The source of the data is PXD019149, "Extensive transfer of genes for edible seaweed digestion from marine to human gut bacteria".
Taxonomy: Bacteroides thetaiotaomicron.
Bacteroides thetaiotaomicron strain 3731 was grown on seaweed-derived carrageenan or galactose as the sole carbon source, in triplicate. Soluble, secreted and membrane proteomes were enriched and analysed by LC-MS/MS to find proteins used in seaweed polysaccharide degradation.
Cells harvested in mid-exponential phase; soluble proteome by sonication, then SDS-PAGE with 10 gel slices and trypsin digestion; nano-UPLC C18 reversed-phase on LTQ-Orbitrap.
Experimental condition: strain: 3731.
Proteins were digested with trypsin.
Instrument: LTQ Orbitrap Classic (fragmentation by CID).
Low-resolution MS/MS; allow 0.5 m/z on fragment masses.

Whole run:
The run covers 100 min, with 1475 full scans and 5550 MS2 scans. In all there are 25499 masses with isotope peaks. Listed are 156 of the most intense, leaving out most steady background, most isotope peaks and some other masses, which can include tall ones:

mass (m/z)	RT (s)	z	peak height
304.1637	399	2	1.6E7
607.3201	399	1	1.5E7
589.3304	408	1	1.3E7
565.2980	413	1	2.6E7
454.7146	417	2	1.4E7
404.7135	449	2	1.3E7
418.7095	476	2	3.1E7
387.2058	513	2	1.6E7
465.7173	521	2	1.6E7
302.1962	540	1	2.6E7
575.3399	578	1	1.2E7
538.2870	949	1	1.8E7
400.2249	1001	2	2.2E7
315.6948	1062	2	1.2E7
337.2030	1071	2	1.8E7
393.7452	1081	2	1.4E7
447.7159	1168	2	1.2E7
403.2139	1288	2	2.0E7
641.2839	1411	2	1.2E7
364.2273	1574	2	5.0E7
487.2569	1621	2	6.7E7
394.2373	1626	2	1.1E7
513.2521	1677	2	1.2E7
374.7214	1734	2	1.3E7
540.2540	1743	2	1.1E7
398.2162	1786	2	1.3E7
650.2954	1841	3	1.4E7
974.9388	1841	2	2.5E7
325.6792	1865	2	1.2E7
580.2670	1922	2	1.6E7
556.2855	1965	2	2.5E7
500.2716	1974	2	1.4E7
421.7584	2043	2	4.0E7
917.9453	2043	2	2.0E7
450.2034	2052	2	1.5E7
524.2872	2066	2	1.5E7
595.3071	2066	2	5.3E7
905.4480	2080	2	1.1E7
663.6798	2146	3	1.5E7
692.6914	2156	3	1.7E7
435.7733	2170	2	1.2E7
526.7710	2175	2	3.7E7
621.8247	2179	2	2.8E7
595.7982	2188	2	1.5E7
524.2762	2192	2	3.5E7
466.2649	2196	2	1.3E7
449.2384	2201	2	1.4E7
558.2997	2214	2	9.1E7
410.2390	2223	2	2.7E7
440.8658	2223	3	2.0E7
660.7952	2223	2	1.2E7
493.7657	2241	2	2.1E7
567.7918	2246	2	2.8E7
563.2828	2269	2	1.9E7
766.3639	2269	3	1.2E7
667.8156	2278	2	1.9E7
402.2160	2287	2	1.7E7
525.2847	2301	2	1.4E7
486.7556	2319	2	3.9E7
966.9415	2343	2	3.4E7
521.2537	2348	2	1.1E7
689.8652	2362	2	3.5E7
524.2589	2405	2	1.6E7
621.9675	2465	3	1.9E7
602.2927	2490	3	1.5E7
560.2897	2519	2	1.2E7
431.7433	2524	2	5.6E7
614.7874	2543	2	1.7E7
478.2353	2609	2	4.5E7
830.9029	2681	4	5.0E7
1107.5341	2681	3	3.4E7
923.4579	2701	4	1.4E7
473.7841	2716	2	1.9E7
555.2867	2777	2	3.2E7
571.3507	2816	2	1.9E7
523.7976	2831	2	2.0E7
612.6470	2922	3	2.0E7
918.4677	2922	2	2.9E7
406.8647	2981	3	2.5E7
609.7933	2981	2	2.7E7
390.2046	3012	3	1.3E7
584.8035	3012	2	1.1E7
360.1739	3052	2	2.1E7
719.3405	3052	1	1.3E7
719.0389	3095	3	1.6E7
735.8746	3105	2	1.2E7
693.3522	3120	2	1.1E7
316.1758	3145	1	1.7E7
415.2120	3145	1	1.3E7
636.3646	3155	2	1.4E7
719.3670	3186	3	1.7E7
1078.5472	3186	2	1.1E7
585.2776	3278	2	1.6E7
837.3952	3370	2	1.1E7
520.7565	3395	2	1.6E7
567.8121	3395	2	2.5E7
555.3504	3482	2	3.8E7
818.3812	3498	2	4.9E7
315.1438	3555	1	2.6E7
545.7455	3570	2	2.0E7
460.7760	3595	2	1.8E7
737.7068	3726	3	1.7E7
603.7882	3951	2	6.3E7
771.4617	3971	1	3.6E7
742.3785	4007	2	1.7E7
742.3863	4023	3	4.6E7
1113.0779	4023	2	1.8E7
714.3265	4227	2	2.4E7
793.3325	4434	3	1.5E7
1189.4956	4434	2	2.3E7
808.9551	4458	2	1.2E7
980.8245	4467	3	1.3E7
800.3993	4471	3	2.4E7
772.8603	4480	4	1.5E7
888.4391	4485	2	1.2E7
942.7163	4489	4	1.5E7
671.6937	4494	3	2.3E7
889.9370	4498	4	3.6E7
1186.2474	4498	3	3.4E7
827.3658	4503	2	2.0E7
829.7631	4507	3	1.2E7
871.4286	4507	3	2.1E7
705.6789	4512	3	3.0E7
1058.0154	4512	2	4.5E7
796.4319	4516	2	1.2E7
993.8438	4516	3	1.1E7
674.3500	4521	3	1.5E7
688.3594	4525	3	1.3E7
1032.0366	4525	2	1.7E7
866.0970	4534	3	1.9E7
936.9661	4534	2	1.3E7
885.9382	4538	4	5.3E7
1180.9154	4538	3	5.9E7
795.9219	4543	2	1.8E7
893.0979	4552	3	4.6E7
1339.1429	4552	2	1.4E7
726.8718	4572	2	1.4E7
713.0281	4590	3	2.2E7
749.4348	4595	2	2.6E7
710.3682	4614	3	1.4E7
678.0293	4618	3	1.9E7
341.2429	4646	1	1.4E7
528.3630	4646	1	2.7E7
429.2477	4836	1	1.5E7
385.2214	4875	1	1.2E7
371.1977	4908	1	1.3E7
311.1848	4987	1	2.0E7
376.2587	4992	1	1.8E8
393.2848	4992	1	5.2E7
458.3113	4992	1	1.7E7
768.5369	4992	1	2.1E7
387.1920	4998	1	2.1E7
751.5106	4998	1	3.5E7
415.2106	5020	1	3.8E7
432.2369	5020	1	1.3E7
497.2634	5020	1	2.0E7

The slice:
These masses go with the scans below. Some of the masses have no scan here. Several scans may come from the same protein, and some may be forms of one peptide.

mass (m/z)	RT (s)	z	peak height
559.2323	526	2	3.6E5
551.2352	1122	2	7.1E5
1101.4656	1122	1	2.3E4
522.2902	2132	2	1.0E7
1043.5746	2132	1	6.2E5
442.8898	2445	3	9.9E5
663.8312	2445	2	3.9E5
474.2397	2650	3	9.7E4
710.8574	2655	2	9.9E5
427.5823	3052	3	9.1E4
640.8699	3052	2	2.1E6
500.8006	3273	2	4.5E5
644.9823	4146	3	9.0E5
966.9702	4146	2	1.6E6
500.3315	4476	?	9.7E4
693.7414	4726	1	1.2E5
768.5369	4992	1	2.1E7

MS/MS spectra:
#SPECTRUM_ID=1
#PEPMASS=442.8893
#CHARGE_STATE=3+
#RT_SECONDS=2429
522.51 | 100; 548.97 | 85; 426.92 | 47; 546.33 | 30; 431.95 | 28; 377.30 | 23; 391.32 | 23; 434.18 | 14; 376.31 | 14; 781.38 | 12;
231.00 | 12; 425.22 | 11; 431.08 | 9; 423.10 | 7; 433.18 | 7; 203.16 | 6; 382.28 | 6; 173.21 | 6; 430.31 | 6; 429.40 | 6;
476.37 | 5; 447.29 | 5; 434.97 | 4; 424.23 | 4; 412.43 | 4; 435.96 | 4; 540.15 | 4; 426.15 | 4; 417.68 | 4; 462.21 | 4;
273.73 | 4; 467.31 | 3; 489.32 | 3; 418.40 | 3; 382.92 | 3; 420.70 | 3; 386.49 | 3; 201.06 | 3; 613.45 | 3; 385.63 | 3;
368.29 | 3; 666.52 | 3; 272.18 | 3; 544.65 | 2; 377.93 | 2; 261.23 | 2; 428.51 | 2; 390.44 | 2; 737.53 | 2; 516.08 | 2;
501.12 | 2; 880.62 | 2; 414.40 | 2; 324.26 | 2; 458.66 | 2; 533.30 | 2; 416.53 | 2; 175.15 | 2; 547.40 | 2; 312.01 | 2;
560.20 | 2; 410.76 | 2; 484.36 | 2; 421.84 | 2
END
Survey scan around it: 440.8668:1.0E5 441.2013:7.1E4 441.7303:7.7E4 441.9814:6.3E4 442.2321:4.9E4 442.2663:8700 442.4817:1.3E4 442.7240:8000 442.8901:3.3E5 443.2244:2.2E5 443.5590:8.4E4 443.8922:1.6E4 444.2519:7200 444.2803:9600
Peak assignments: 175.15 y1 +R; 376.31 y3 +SN; 447.29 y4 +A; 546.33 y5 +V; 273.73 y5^2; 548.97 y9^2; 613.45 y10^2 +E; 231.00 b2 +TE; 781.38 b6; 391.32 b6^2; 476.37 b8^2 +VA; 272.18 y2-NH3; 431.95 b7-H2O^2; 203.16 a2; 547.40 y5 iso1
First choice: TEWHNIVASNR (confidence 99%)
Source protein: Single-stranded DNA-binding protein (ssb, Q8A7M7)

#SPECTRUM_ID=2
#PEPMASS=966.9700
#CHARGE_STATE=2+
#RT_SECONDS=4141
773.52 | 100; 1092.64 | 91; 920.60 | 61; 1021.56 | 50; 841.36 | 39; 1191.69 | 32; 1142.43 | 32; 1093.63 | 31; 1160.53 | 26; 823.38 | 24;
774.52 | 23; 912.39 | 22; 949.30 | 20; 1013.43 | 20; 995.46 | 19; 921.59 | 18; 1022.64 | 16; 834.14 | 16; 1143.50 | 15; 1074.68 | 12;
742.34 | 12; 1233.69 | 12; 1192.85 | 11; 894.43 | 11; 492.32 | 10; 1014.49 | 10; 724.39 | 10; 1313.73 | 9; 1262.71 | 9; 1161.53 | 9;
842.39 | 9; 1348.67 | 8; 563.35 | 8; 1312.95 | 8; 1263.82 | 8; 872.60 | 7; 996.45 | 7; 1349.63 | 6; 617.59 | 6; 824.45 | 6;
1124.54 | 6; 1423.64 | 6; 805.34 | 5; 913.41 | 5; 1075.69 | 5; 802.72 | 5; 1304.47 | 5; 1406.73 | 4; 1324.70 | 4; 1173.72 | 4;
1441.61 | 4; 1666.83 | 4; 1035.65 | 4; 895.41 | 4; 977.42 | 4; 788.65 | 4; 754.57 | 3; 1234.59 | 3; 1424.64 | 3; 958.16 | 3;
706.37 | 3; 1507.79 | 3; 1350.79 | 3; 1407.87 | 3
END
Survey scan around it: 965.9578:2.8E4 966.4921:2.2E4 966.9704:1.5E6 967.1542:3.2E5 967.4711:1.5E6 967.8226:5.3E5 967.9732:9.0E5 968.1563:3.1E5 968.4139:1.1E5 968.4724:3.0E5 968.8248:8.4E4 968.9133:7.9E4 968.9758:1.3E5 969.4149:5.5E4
Peak assignments: 492.32 y4; 563.35 y5 +A; 773.52 y7 +PL; 920.60 y8 +F; 1021.56 y9 +T; 1092.64 y10 +A; 1191.69 y11 +V; 1262.71 y12 +A; 1406.73 y14 +GS; 1507.79 y15 +T; 754.57 y15^2; 742.34 b7; 841.36 b8 +V; 912.39 b9 +A; 1013.43 b10 +T; 1160.53 b11 +F; 1441.61 b14 +PLA; 1074.68 y10-H2O; 1173.72 y11-H2O; 724.39 b7-H2O; 823.38 b8-H2O; 894.43 b9-H2O; 995.46 b10-H2O; 1423.64 b14-H2O; 958.16 precursor-H2O^2; 774.52 y7 iso1; 824.45 b8-H2O iso1; 842.39 b8 iso1; 895.41 b9-H2O iso1; 913.41 b9 iso1; 921.59 y8 iso1; 996.45 b10-H2O iso1; 1014.49 b10 iso1; 1022.64 y9 iso1; 1075.69 y10-H2O iso1; 1093.63 y10 iso1; 1161.53 b11 iso1; 1192.85 y11 iso1; 1263.82 y12 iso1; 1407.87 y14 iso1; 1424.64 b14-H2O iso1
First choice: YFDTGSAVATFPLATTDR (confidence 99%)
Source protein: Single-stranded DNA-binding protein (ssb, Q8A7M7)

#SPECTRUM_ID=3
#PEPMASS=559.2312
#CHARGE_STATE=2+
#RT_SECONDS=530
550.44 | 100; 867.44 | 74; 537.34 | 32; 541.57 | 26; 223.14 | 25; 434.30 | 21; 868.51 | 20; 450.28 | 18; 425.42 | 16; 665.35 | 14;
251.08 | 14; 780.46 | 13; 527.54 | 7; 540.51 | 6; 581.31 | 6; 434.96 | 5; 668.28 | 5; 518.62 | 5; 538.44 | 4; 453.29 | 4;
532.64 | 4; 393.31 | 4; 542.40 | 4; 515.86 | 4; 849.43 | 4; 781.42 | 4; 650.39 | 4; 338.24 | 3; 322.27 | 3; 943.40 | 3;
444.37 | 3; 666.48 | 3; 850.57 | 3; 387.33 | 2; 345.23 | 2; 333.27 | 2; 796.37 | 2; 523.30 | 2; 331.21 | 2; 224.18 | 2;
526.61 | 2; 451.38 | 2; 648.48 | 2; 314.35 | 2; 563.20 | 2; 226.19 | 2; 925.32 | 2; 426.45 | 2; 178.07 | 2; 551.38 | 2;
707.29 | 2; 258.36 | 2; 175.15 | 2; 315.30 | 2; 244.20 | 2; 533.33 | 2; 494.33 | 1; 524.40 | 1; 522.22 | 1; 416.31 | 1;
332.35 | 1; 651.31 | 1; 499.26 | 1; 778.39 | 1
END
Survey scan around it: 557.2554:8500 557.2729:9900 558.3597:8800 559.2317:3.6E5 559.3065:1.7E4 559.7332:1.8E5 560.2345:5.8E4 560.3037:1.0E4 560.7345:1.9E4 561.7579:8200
Peak assignments: 175.15 y1 +R; 322.27 y2 +M[Oxidation]; 393.31 y3 +A; 450.28 y4 +G; 537.34 y5 +S; 665.35 y6 +Q; 333.27 y6^2; 780.46 y7 +D; 867.44 y8 +S; 434.30 y8^2; 515.86 y9^2 +Y; 251.08 b2 +SY; 338.24 b3 +S; 453.29 b4 +D; 581.31 b5 +Q; 668.28 b6 +S; 796.37 b8 +GA; 943.40 b9 +M[Oxidation]; 849.43 y8-H2O; 425.42 y8-H2O^2; 650.39 b6-H2O; 223.14 a2; 550.44 precursor-H2O^2; 451.38 y4 iso1; 538.44 y5 iso1; 666.48 y6 iso1; 781.42 y7 iso1; 868.51 y8 iso1
First choice: SYSDQSGAM[Oxidation]R (confidence 99%)
Source protein: Single-stranded DNA-binding protein (ssb, Q8A7M7)

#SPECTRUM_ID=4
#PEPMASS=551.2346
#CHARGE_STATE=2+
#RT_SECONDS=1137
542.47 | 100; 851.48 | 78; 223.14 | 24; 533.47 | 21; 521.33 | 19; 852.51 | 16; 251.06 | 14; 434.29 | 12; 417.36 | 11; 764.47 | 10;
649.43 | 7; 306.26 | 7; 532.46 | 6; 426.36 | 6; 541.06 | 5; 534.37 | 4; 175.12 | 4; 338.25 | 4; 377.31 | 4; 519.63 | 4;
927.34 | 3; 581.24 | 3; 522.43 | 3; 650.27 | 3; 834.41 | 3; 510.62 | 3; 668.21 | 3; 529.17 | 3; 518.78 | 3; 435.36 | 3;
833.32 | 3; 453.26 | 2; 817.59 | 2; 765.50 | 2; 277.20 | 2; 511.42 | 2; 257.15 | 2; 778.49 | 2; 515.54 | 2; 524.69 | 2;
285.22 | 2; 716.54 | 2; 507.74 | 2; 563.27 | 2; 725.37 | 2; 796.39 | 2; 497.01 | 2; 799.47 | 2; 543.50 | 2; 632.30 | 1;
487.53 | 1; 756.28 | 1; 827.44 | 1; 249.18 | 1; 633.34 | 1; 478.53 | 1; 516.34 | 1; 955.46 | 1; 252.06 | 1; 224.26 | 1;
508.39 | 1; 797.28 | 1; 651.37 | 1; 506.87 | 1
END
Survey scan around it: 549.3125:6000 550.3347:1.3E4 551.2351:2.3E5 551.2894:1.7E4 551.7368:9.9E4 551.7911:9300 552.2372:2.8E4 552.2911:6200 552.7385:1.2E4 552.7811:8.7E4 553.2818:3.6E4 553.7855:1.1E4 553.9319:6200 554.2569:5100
Against scan 3, this peptide measures about 15.99 Da lighter. Recurring here: scan 3's b2, b3, b4, b5, b6, b8 and y1. Moved by the same mass: that scan's b9 to 927.34, y2 to 306.26, y3 to 377.31, y4 to 434.29, y5 to 521.33.
Peak assignments: 175.12 y1 +R; 306.26 y2 +M; 377.31 y3 +A; 434.29 y4 +G; 521.33 y5 +S; 649.43 y6 +Q; 764.47 y7 +D; 851.48 y8 +S; 426.36 y8^2; 251.06 b2 +SY; 338.25 b3 +S; 453.26 b4 +D; 581.24 b5 +Q; 668.21 b6 +S; 725.37 b7 +G; 796.39 b8 +A; 927.34 b9 +M; 834.41 y8-NH3; 778.49 b8-H2O; 223.14 a2; 417.36 y4-NH3 or y8-H2O^2; 542.47 precursor-H2O^2; 522.43 y5 iso1; 765.50 y7 iso1; 852.51 y8 iso1
First choice: SYSDQSGAMR (confidence 99%)
Source protein: Single-stranded DNA-binding protein (ssb, Q8A7M7)

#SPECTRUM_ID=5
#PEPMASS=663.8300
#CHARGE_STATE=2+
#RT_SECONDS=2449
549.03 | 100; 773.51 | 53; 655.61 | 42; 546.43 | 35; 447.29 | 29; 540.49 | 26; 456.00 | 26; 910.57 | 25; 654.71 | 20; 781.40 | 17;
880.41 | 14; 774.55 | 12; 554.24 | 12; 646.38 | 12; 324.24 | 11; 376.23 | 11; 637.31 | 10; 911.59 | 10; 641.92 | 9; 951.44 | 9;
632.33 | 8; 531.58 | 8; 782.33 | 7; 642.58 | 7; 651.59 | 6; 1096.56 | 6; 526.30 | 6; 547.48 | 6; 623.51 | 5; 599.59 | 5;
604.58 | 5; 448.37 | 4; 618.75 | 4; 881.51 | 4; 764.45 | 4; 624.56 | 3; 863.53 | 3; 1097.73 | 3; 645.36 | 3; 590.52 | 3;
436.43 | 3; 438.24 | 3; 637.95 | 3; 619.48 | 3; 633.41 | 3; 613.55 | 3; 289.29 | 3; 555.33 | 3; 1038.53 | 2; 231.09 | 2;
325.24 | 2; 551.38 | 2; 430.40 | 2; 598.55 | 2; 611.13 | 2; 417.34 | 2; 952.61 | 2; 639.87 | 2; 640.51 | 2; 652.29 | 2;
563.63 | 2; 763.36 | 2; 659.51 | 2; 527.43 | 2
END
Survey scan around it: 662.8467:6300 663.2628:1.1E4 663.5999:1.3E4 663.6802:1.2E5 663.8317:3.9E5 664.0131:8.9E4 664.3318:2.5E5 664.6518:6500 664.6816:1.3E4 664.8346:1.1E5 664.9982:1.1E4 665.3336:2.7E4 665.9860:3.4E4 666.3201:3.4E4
Same neutral mass as scan 1, in a different charge state and at about the same time. The peaks in common include that scan's b2, b6, y3, y4, y5 and y9^2.
Peak assignments: 289.29 y2 +NR; 376.23 y3 +S; 447.29 y4 +A; 546.43 y5 +V; 773.51 y7 +NI; 910.57 y8 +H; 456.00 y8^2; 1096.56 y9 +W; 549.03 y9^2; 231.09 b2 +TE; 417.34 b3 +W; 554.24 b4 +H; 781.40 b6 +NI; 880.41 b7 +V; 951.44 b8 +A; 1038.53 b9 +S; 763.36 b6-H2O; 764.45 b6-NH3; 863.53 b7-NH3; 526.30 a4; 654.71 precursor-H2O^2; 448.37 y4 iso1; 547.48 y5 iso1; 555.33 b4 iso1; 774.55 y7 iso1; 782.33 b6 iso1; 881.51 b7 iso1; 911.59 y8 iso1; 952.61 b8 iso1; 1097.73 y9 iso1
First choice: TEWHNIVASNR (confidence 99%)
Source protein: Single-stranded DNA-binding protein (ssb, Q8A7M7)

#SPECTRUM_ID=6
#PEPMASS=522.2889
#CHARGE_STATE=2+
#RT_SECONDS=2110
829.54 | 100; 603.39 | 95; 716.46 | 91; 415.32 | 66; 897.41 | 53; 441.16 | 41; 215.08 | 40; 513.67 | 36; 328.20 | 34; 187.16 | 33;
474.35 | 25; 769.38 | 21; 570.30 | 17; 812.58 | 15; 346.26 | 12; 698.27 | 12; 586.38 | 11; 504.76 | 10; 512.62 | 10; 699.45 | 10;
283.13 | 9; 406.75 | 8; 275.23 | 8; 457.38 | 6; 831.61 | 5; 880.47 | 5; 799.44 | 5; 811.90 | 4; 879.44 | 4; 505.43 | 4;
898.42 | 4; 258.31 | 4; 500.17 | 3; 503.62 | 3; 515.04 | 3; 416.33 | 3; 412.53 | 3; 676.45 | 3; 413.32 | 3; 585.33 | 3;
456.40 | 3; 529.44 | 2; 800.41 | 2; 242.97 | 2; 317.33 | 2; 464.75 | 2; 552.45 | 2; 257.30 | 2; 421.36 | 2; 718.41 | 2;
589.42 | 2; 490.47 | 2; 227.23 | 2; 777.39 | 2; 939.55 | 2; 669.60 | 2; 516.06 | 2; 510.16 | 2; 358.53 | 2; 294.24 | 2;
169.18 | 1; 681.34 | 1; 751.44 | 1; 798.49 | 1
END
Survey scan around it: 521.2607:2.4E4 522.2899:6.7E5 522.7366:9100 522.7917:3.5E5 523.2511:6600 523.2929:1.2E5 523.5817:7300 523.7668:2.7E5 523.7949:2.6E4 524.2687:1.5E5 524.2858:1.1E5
Peak assignments: 275.23 y2 +QK; 346.26 y3 +A; 474.35 y4 +Q; 603.39 y5 +E; 716.46 y6 +L; 829.54 y7 +L; 415.32 y7^2; 464.75 y8^2 +V; 215.08 b2 +DV; 328.20 b3 +L; 441.16 b4 +L; 570.30 b5 +E; 698.27 b6 +Q; 769.38 b7 +A; 897.41 b8 +Q; 585.33 y5-H2O; 586.38 y5-NH3; 552.45 b5-H2O; 751.44 b7-H2O; 879.44 b8-H2O; 880.47 b8-NH3; 187.16 a2; 513.67 precursor-H2O^2; 898.42 b8 iso1
First choice: DVLLEQAQK (confidence 99%)
Source protein: Protein-export membrane protein SecG (secG, A0A173U5I1)

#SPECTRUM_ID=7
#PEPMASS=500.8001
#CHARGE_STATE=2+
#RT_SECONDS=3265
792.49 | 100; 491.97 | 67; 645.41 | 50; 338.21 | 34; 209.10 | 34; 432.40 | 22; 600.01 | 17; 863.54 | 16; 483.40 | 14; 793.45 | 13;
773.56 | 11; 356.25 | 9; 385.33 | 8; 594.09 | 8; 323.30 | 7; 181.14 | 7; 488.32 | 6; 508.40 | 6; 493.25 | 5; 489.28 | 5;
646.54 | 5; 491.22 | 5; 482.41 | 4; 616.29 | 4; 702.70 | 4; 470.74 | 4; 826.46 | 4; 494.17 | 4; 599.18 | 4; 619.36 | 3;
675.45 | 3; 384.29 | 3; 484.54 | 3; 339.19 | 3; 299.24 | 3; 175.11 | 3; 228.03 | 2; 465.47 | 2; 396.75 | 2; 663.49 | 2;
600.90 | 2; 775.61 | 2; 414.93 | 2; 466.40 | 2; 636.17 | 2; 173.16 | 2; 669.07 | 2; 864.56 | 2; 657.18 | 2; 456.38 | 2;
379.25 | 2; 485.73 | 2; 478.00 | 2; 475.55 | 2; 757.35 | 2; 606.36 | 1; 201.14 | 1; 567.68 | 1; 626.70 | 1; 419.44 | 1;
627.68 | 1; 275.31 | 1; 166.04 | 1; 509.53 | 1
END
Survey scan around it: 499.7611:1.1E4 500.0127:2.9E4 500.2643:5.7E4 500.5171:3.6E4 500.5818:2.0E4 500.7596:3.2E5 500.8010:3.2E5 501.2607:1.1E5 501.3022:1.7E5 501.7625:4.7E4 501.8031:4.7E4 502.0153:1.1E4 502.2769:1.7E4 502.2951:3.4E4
Peak assignments: 175.11 y1 +R; 385.33 y3 +PI; 645.41 y5 +FI; 323.30 y5^2; 773.56 y7 +AG; 299.24 b3 +LNA; 356.25 b4 +G; 616.29 b6 +FI; 826.46 b8 +PI; 338.21 b4-H2O; 491.97 precursor-H2O^2; 646.54 y5 iso1
First choice: LNAGFIPIR (confidence 95%)
Source protein: Adenine phosphoribosyltransferase (apt, Q8A2N8)

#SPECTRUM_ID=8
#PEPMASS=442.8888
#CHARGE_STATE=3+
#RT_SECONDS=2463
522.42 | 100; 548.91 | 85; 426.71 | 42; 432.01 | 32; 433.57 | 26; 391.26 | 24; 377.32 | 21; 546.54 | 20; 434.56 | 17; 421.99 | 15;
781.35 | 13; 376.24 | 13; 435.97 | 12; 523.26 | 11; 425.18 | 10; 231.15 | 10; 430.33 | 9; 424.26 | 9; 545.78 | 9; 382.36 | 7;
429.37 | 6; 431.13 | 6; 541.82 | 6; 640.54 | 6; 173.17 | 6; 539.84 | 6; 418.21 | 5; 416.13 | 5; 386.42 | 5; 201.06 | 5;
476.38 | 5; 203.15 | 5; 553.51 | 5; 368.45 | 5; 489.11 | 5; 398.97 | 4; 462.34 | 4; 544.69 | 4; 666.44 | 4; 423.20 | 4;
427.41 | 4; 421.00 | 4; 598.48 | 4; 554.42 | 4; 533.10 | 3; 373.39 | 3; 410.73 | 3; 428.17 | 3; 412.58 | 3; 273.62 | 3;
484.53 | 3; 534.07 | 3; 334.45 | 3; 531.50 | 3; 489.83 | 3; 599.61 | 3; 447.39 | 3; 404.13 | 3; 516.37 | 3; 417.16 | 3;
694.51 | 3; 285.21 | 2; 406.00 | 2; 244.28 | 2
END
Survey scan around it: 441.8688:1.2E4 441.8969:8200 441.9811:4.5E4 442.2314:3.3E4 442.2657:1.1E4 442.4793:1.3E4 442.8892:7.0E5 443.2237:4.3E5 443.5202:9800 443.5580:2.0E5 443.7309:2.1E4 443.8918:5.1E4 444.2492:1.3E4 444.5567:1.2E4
Same neutral mass as scan 5, in a different charge state and at about the same time. The peaks in common include that scan's b2, b6, y3, y5 and y9^2.
Peak assignments: 376.24 y3 +SNR; 546.54 y5 +VA; 548.91 y9^2; 231.15 b2 +TE; 781.35 b6; 391.26 b6^2; 430.33 y4-NH3; 432.01 b7-H2O^2; 203.15 a2
First choice: TEWHNIVASNR (confidence 98%)
Source protein: Single-stranded DNA-binding protein (ssb, Q8A7M7)

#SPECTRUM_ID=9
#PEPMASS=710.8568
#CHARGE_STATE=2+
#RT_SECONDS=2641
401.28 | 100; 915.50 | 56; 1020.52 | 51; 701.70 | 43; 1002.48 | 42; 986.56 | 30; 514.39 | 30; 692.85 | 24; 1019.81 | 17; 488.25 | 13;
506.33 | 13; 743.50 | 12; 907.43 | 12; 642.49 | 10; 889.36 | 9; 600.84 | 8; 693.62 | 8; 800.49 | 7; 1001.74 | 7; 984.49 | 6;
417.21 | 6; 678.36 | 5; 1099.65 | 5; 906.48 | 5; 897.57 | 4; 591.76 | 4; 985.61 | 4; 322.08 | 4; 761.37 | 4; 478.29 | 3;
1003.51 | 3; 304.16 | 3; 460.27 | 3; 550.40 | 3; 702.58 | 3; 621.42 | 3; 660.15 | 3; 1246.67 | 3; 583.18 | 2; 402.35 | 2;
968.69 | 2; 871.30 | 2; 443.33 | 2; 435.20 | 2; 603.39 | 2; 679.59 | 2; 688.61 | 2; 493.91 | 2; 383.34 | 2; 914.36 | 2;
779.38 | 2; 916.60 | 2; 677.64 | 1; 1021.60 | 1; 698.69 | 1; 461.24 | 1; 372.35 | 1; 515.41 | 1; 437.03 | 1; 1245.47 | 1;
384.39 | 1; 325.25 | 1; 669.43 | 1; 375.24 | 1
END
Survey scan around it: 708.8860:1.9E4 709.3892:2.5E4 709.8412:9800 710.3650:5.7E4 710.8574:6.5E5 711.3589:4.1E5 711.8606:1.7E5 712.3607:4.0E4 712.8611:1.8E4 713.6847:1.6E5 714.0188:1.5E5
Peak assignments: 401.28 y3 +PER; 514.39 y4 +I; 642.49 y5 +Q; 743.50 y6 +T; 800.49 y7 +G; 915.50 y8 +N[Deamidated]; 986.56 y9 +A; 493.91 y9^2; 550.40 y10^2 +L; 600.84 y11^2 +T; 322.08 b3 +GYT; 435.20 b4 +L; 506.33 b5 +A; 621.42 b6 +N[Deamidated]; 678.36 b7 +G; 779.38 b8 +T; 907.43 b9 +Q; 1020.52 b10 +I; 1246.67 b12 +PE; 383.34 y3-H2O; 897.57 y8-H2O; 968.69 y9-H2O; 417.21 b4-H2O; 488.25 b5-H2O; 603.39 b6-H2O; 761.37 b8-H2O; 889.36 b9-H2O; 1002.48 b10-H2O; 478.29 a5; 701.70 precursor-H2O^2; 402.35 y3 iso1; 515.41 y4 iso1; 916.60 y8 iso1; 1021.60 b10 iso1
First choice: GYTLAN[Deamidated]GTQIPER (confidence 99%)
Source protein: Single-stranded DNA-binding protein (ssb, Q8A7M7)

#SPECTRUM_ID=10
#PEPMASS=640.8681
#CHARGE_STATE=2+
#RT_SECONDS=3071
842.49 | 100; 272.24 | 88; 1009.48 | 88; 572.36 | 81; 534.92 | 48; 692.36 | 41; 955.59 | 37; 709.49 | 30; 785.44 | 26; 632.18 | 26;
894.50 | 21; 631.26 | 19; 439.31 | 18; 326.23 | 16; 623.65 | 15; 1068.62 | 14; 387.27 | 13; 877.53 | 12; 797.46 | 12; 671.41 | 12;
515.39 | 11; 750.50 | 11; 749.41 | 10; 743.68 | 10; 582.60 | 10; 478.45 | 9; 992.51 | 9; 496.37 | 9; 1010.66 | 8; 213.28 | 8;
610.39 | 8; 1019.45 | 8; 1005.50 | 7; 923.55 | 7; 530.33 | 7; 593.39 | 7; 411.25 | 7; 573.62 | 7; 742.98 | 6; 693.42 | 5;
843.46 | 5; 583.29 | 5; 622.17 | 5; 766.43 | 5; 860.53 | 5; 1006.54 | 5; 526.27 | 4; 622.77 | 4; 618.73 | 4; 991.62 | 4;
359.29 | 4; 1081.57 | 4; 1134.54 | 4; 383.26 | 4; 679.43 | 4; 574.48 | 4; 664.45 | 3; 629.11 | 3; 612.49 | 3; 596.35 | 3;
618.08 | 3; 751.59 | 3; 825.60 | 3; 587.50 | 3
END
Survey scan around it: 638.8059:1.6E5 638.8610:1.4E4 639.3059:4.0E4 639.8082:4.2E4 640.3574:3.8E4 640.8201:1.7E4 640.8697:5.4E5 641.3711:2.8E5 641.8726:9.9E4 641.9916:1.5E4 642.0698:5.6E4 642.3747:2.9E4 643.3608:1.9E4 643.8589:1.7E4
Peak assignments: 272.24 y2 +PR; 387.27 y3 +D; 515.39 y4 +Q; 572.36 y5 +G; 671.41 y6 +V; 785.44 y7 +N; 842.49 y8 +G; 955.59 y9 +I; 1068.62 y10 +L; 534.92 y10^2; 213.28 b2 +VI; 326.23 b3 +L; 439.31 b4 +I; 496.37 b5 +G; 610.39 b6 +N; 709.49 b7 +V; 766.43 b8 +G; 894.50 b9 +Q; 1009.48 b10 +D; 593.39 b6-NH3; 749.41 b8-NH3; 877.53 b9-NH3; 991.62 b10-H2O; 992.51 b10-NH3; 478.45 b5-H2O or y9^2; 632.18 precursor-H2O^2; 843.46 y8 iso1; 1010.66 b10 iso1
First choice: VILIGNVGQDPR (confidence 99%)
Source protein: Single-stranded DNA-binding protein (ssb, Q8A7M7)

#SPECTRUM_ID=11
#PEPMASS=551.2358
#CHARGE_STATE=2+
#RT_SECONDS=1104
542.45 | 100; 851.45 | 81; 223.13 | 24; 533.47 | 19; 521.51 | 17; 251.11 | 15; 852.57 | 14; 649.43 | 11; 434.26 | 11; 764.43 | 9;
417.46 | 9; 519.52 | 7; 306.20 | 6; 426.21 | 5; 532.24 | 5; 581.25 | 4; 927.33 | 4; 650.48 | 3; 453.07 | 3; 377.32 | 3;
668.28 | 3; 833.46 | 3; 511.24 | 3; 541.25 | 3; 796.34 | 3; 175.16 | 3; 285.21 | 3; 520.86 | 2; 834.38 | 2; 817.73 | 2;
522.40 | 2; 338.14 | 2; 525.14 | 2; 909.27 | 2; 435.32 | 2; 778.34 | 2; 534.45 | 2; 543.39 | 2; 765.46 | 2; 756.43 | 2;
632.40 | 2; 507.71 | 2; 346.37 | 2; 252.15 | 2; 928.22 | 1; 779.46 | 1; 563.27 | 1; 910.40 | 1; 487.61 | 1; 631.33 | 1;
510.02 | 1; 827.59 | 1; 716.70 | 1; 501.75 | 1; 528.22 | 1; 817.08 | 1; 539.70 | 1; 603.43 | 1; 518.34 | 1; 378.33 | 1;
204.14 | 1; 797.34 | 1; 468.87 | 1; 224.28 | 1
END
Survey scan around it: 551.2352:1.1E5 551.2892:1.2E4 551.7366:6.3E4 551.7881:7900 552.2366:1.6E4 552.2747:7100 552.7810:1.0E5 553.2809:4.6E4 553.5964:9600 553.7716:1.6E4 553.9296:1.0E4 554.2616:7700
The same precursor as scan 4. The peaks in common include that scan's y1, y2, y3, y4, y6, y7, y8 and y8^2.
Peak assignments: 175.16 y1 +R; 306.20 y2 +M; 377.32 y3 +A; 434.26 y4 +G; 649.43 y6 +QS; 764.43 y7 +D; 851.45 y8 +S; 426.21 y8^2; 251.11 b2 +SY; 338.14 b3 +S; 453.07 b4 +D; 581.25 b5 +Q; 668.28 b6 +S; 796.34 b8 +GA; 927.33 b9 +M; 833.46 y8-H2O; 417.46 y8-H2O^2; 223.13 a2; 542.45 precursor-H2O^2; 378.33 y3 iso1; 435.32 y4 iso1; 650.48 y6 iso1; 765.46 y7 iso1; 797.34 b8 iso1; 852.57 y8 iso1; 928.22 b9 iso1
First choice: SYSDQSGAMR (confidence 99%)
Source protein: Single-stranded DNA-binding protein (ssb, Q8A7M7)

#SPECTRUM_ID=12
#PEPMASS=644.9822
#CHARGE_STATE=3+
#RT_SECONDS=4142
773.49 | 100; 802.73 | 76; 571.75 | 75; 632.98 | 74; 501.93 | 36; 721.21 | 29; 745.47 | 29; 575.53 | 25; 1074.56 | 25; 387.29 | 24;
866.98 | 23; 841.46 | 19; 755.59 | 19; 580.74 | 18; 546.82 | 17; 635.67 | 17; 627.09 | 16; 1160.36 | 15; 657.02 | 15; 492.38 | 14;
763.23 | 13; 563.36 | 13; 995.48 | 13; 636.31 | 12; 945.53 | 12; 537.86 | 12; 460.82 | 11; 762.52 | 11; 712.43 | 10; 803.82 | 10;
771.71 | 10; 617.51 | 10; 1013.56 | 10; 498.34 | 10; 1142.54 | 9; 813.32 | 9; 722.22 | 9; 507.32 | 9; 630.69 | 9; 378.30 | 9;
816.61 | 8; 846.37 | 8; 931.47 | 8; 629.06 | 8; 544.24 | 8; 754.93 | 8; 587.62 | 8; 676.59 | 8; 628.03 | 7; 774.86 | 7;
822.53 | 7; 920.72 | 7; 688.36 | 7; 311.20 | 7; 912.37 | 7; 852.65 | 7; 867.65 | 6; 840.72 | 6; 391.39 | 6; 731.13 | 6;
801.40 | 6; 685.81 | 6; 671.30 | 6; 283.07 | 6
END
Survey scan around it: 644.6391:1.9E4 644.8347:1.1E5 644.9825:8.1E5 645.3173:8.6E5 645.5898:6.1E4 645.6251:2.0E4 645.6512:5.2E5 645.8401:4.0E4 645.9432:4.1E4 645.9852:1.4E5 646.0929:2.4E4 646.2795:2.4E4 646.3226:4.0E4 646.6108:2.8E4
The same neutral mass as scan 2, at another charge and at about the same time. The peaks in common include scan 2's b8, b9, b10, y4, y5 and y7.
Peak assignments: 391.39 y3 +TDR; 492.38 y4 +T; 563.36 y5 +A; 773.49 y7 +PL; 387.29 y7^2; 460.82 y8^2 +F; 546.82 y10^2 +AT; 311.20 b2 +YF; 671.30 b6; 841.46 b8 +AV; 912.37 b9 +A; 1013.56 b10 +T; 507.32 b10^2; 580.74 b11^2 +F; 685.81 b13^2 +PL; 822.53 b16^2 +ATT; 537.86 y10-H2O^2; 745.47 y15-H2O^2; 995.48 b10-H2O; 498.34 b10-H2O^2; 1142.54 b11-H2O; 571.75 b11-H2O^2; 712.43 b14-H2O^2
First choice: YFDTGSAVATFPLATTDR (confidence 99%)
Source protein: Single-stranded DNA-binding protein (ssb, Q8A7M7)

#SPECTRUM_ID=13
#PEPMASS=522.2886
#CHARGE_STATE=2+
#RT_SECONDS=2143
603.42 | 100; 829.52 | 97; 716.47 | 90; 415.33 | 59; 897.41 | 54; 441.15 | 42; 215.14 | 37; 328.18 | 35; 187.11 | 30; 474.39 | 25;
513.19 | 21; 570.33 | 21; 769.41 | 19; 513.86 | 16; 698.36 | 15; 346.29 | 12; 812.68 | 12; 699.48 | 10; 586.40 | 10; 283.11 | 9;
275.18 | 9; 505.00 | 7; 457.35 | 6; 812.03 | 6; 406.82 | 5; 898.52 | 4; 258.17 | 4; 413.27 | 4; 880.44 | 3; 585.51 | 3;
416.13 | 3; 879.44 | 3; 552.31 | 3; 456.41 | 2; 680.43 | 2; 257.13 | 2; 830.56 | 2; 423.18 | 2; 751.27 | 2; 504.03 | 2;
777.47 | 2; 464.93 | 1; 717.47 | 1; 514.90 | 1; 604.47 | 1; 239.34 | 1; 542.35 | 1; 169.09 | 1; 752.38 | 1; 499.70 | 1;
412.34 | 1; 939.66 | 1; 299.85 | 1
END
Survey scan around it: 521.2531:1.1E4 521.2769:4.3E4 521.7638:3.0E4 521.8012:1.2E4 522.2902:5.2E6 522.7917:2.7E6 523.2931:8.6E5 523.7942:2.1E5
Same precursor as scan 6. The peaks in common include scan 6's b8, y2, y3, y4, y5, y6, y7 and y7^2.
Peak assignments: 275.18 y2 +QK; 346.29 y3 +A; 474.39 y4 +Q; 603.42 y5 +E; 716.47 y6 +L; 829.52 y7 +L; 415.33 y7^2; 215.14 b2 +DV; 328.18 b3 +L; 441.15 b4 +L; 570.33 b5 +E; 698.36 b6 +Q; 769.41 b7 +A; 897.41 b8 +Q; 258.17 y2-NH3; 457.35 y4-NH3; 552.31 b5-H2O; 879.44 b8-H2O; 880.44 b8-NH3; 187.11 a2; 413.27 a4; 513.19 precursor-H2O^2; 604.47 y5 iso1; 717.47 y6 iso1; 830.56 y7 iso1; 898.52 b8 iso1
First choice: DVLLEQAQK (confidence 99%)
Source protein: Protein-export membrane protein SecG (secG, A0A173U5I1)

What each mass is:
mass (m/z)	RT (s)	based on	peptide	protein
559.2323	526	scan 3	SYSDQSGAM[Oxidation]R	ssb
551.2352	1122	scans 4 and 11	SYSDQSGAMR	ssb
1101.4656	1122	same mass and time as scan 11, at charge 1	SYSDQSGAMR	ssb
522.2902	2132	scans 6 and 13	DVLLEQAQK	secG
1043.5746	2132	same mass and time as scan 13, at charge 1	DVLLEQAQK	secG
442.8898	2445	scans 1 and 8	TEWHNIVASNR	ssb
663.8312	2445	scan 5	TEWHNIVASNR	ssb
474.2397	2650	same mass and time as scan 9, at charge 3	GYTLAN[Deamidated]GTQIPER	ssb
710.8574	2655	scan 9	GYTLAN[Deamidated]GTQIPER	ssb
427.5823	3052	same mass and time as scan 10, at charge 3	VILIGNVGQDPR	ssb
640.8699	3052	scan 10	VILIGNVGQDPR	ssb
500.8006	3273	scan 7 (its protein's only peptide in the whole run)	LNAGFIPIR	apt (rests on one peptide)
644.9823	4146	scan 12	YFDTGSAVATFPLATTDR	ssb
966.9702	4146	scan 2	YFDTGSAVATFPLATTDR	ssb
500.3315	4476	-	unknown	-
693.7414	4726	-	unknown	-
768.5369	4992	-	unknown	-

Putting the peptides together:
- Scans 1, 2, 3, 4, 5, 8, 9, 10, 11 and 12: 5 peptides of Single-stranded DNA-binding protein (ssb, Q8A7M7). These scans cover residues 6-17, 20-61 and 86-95 of its 161 residues.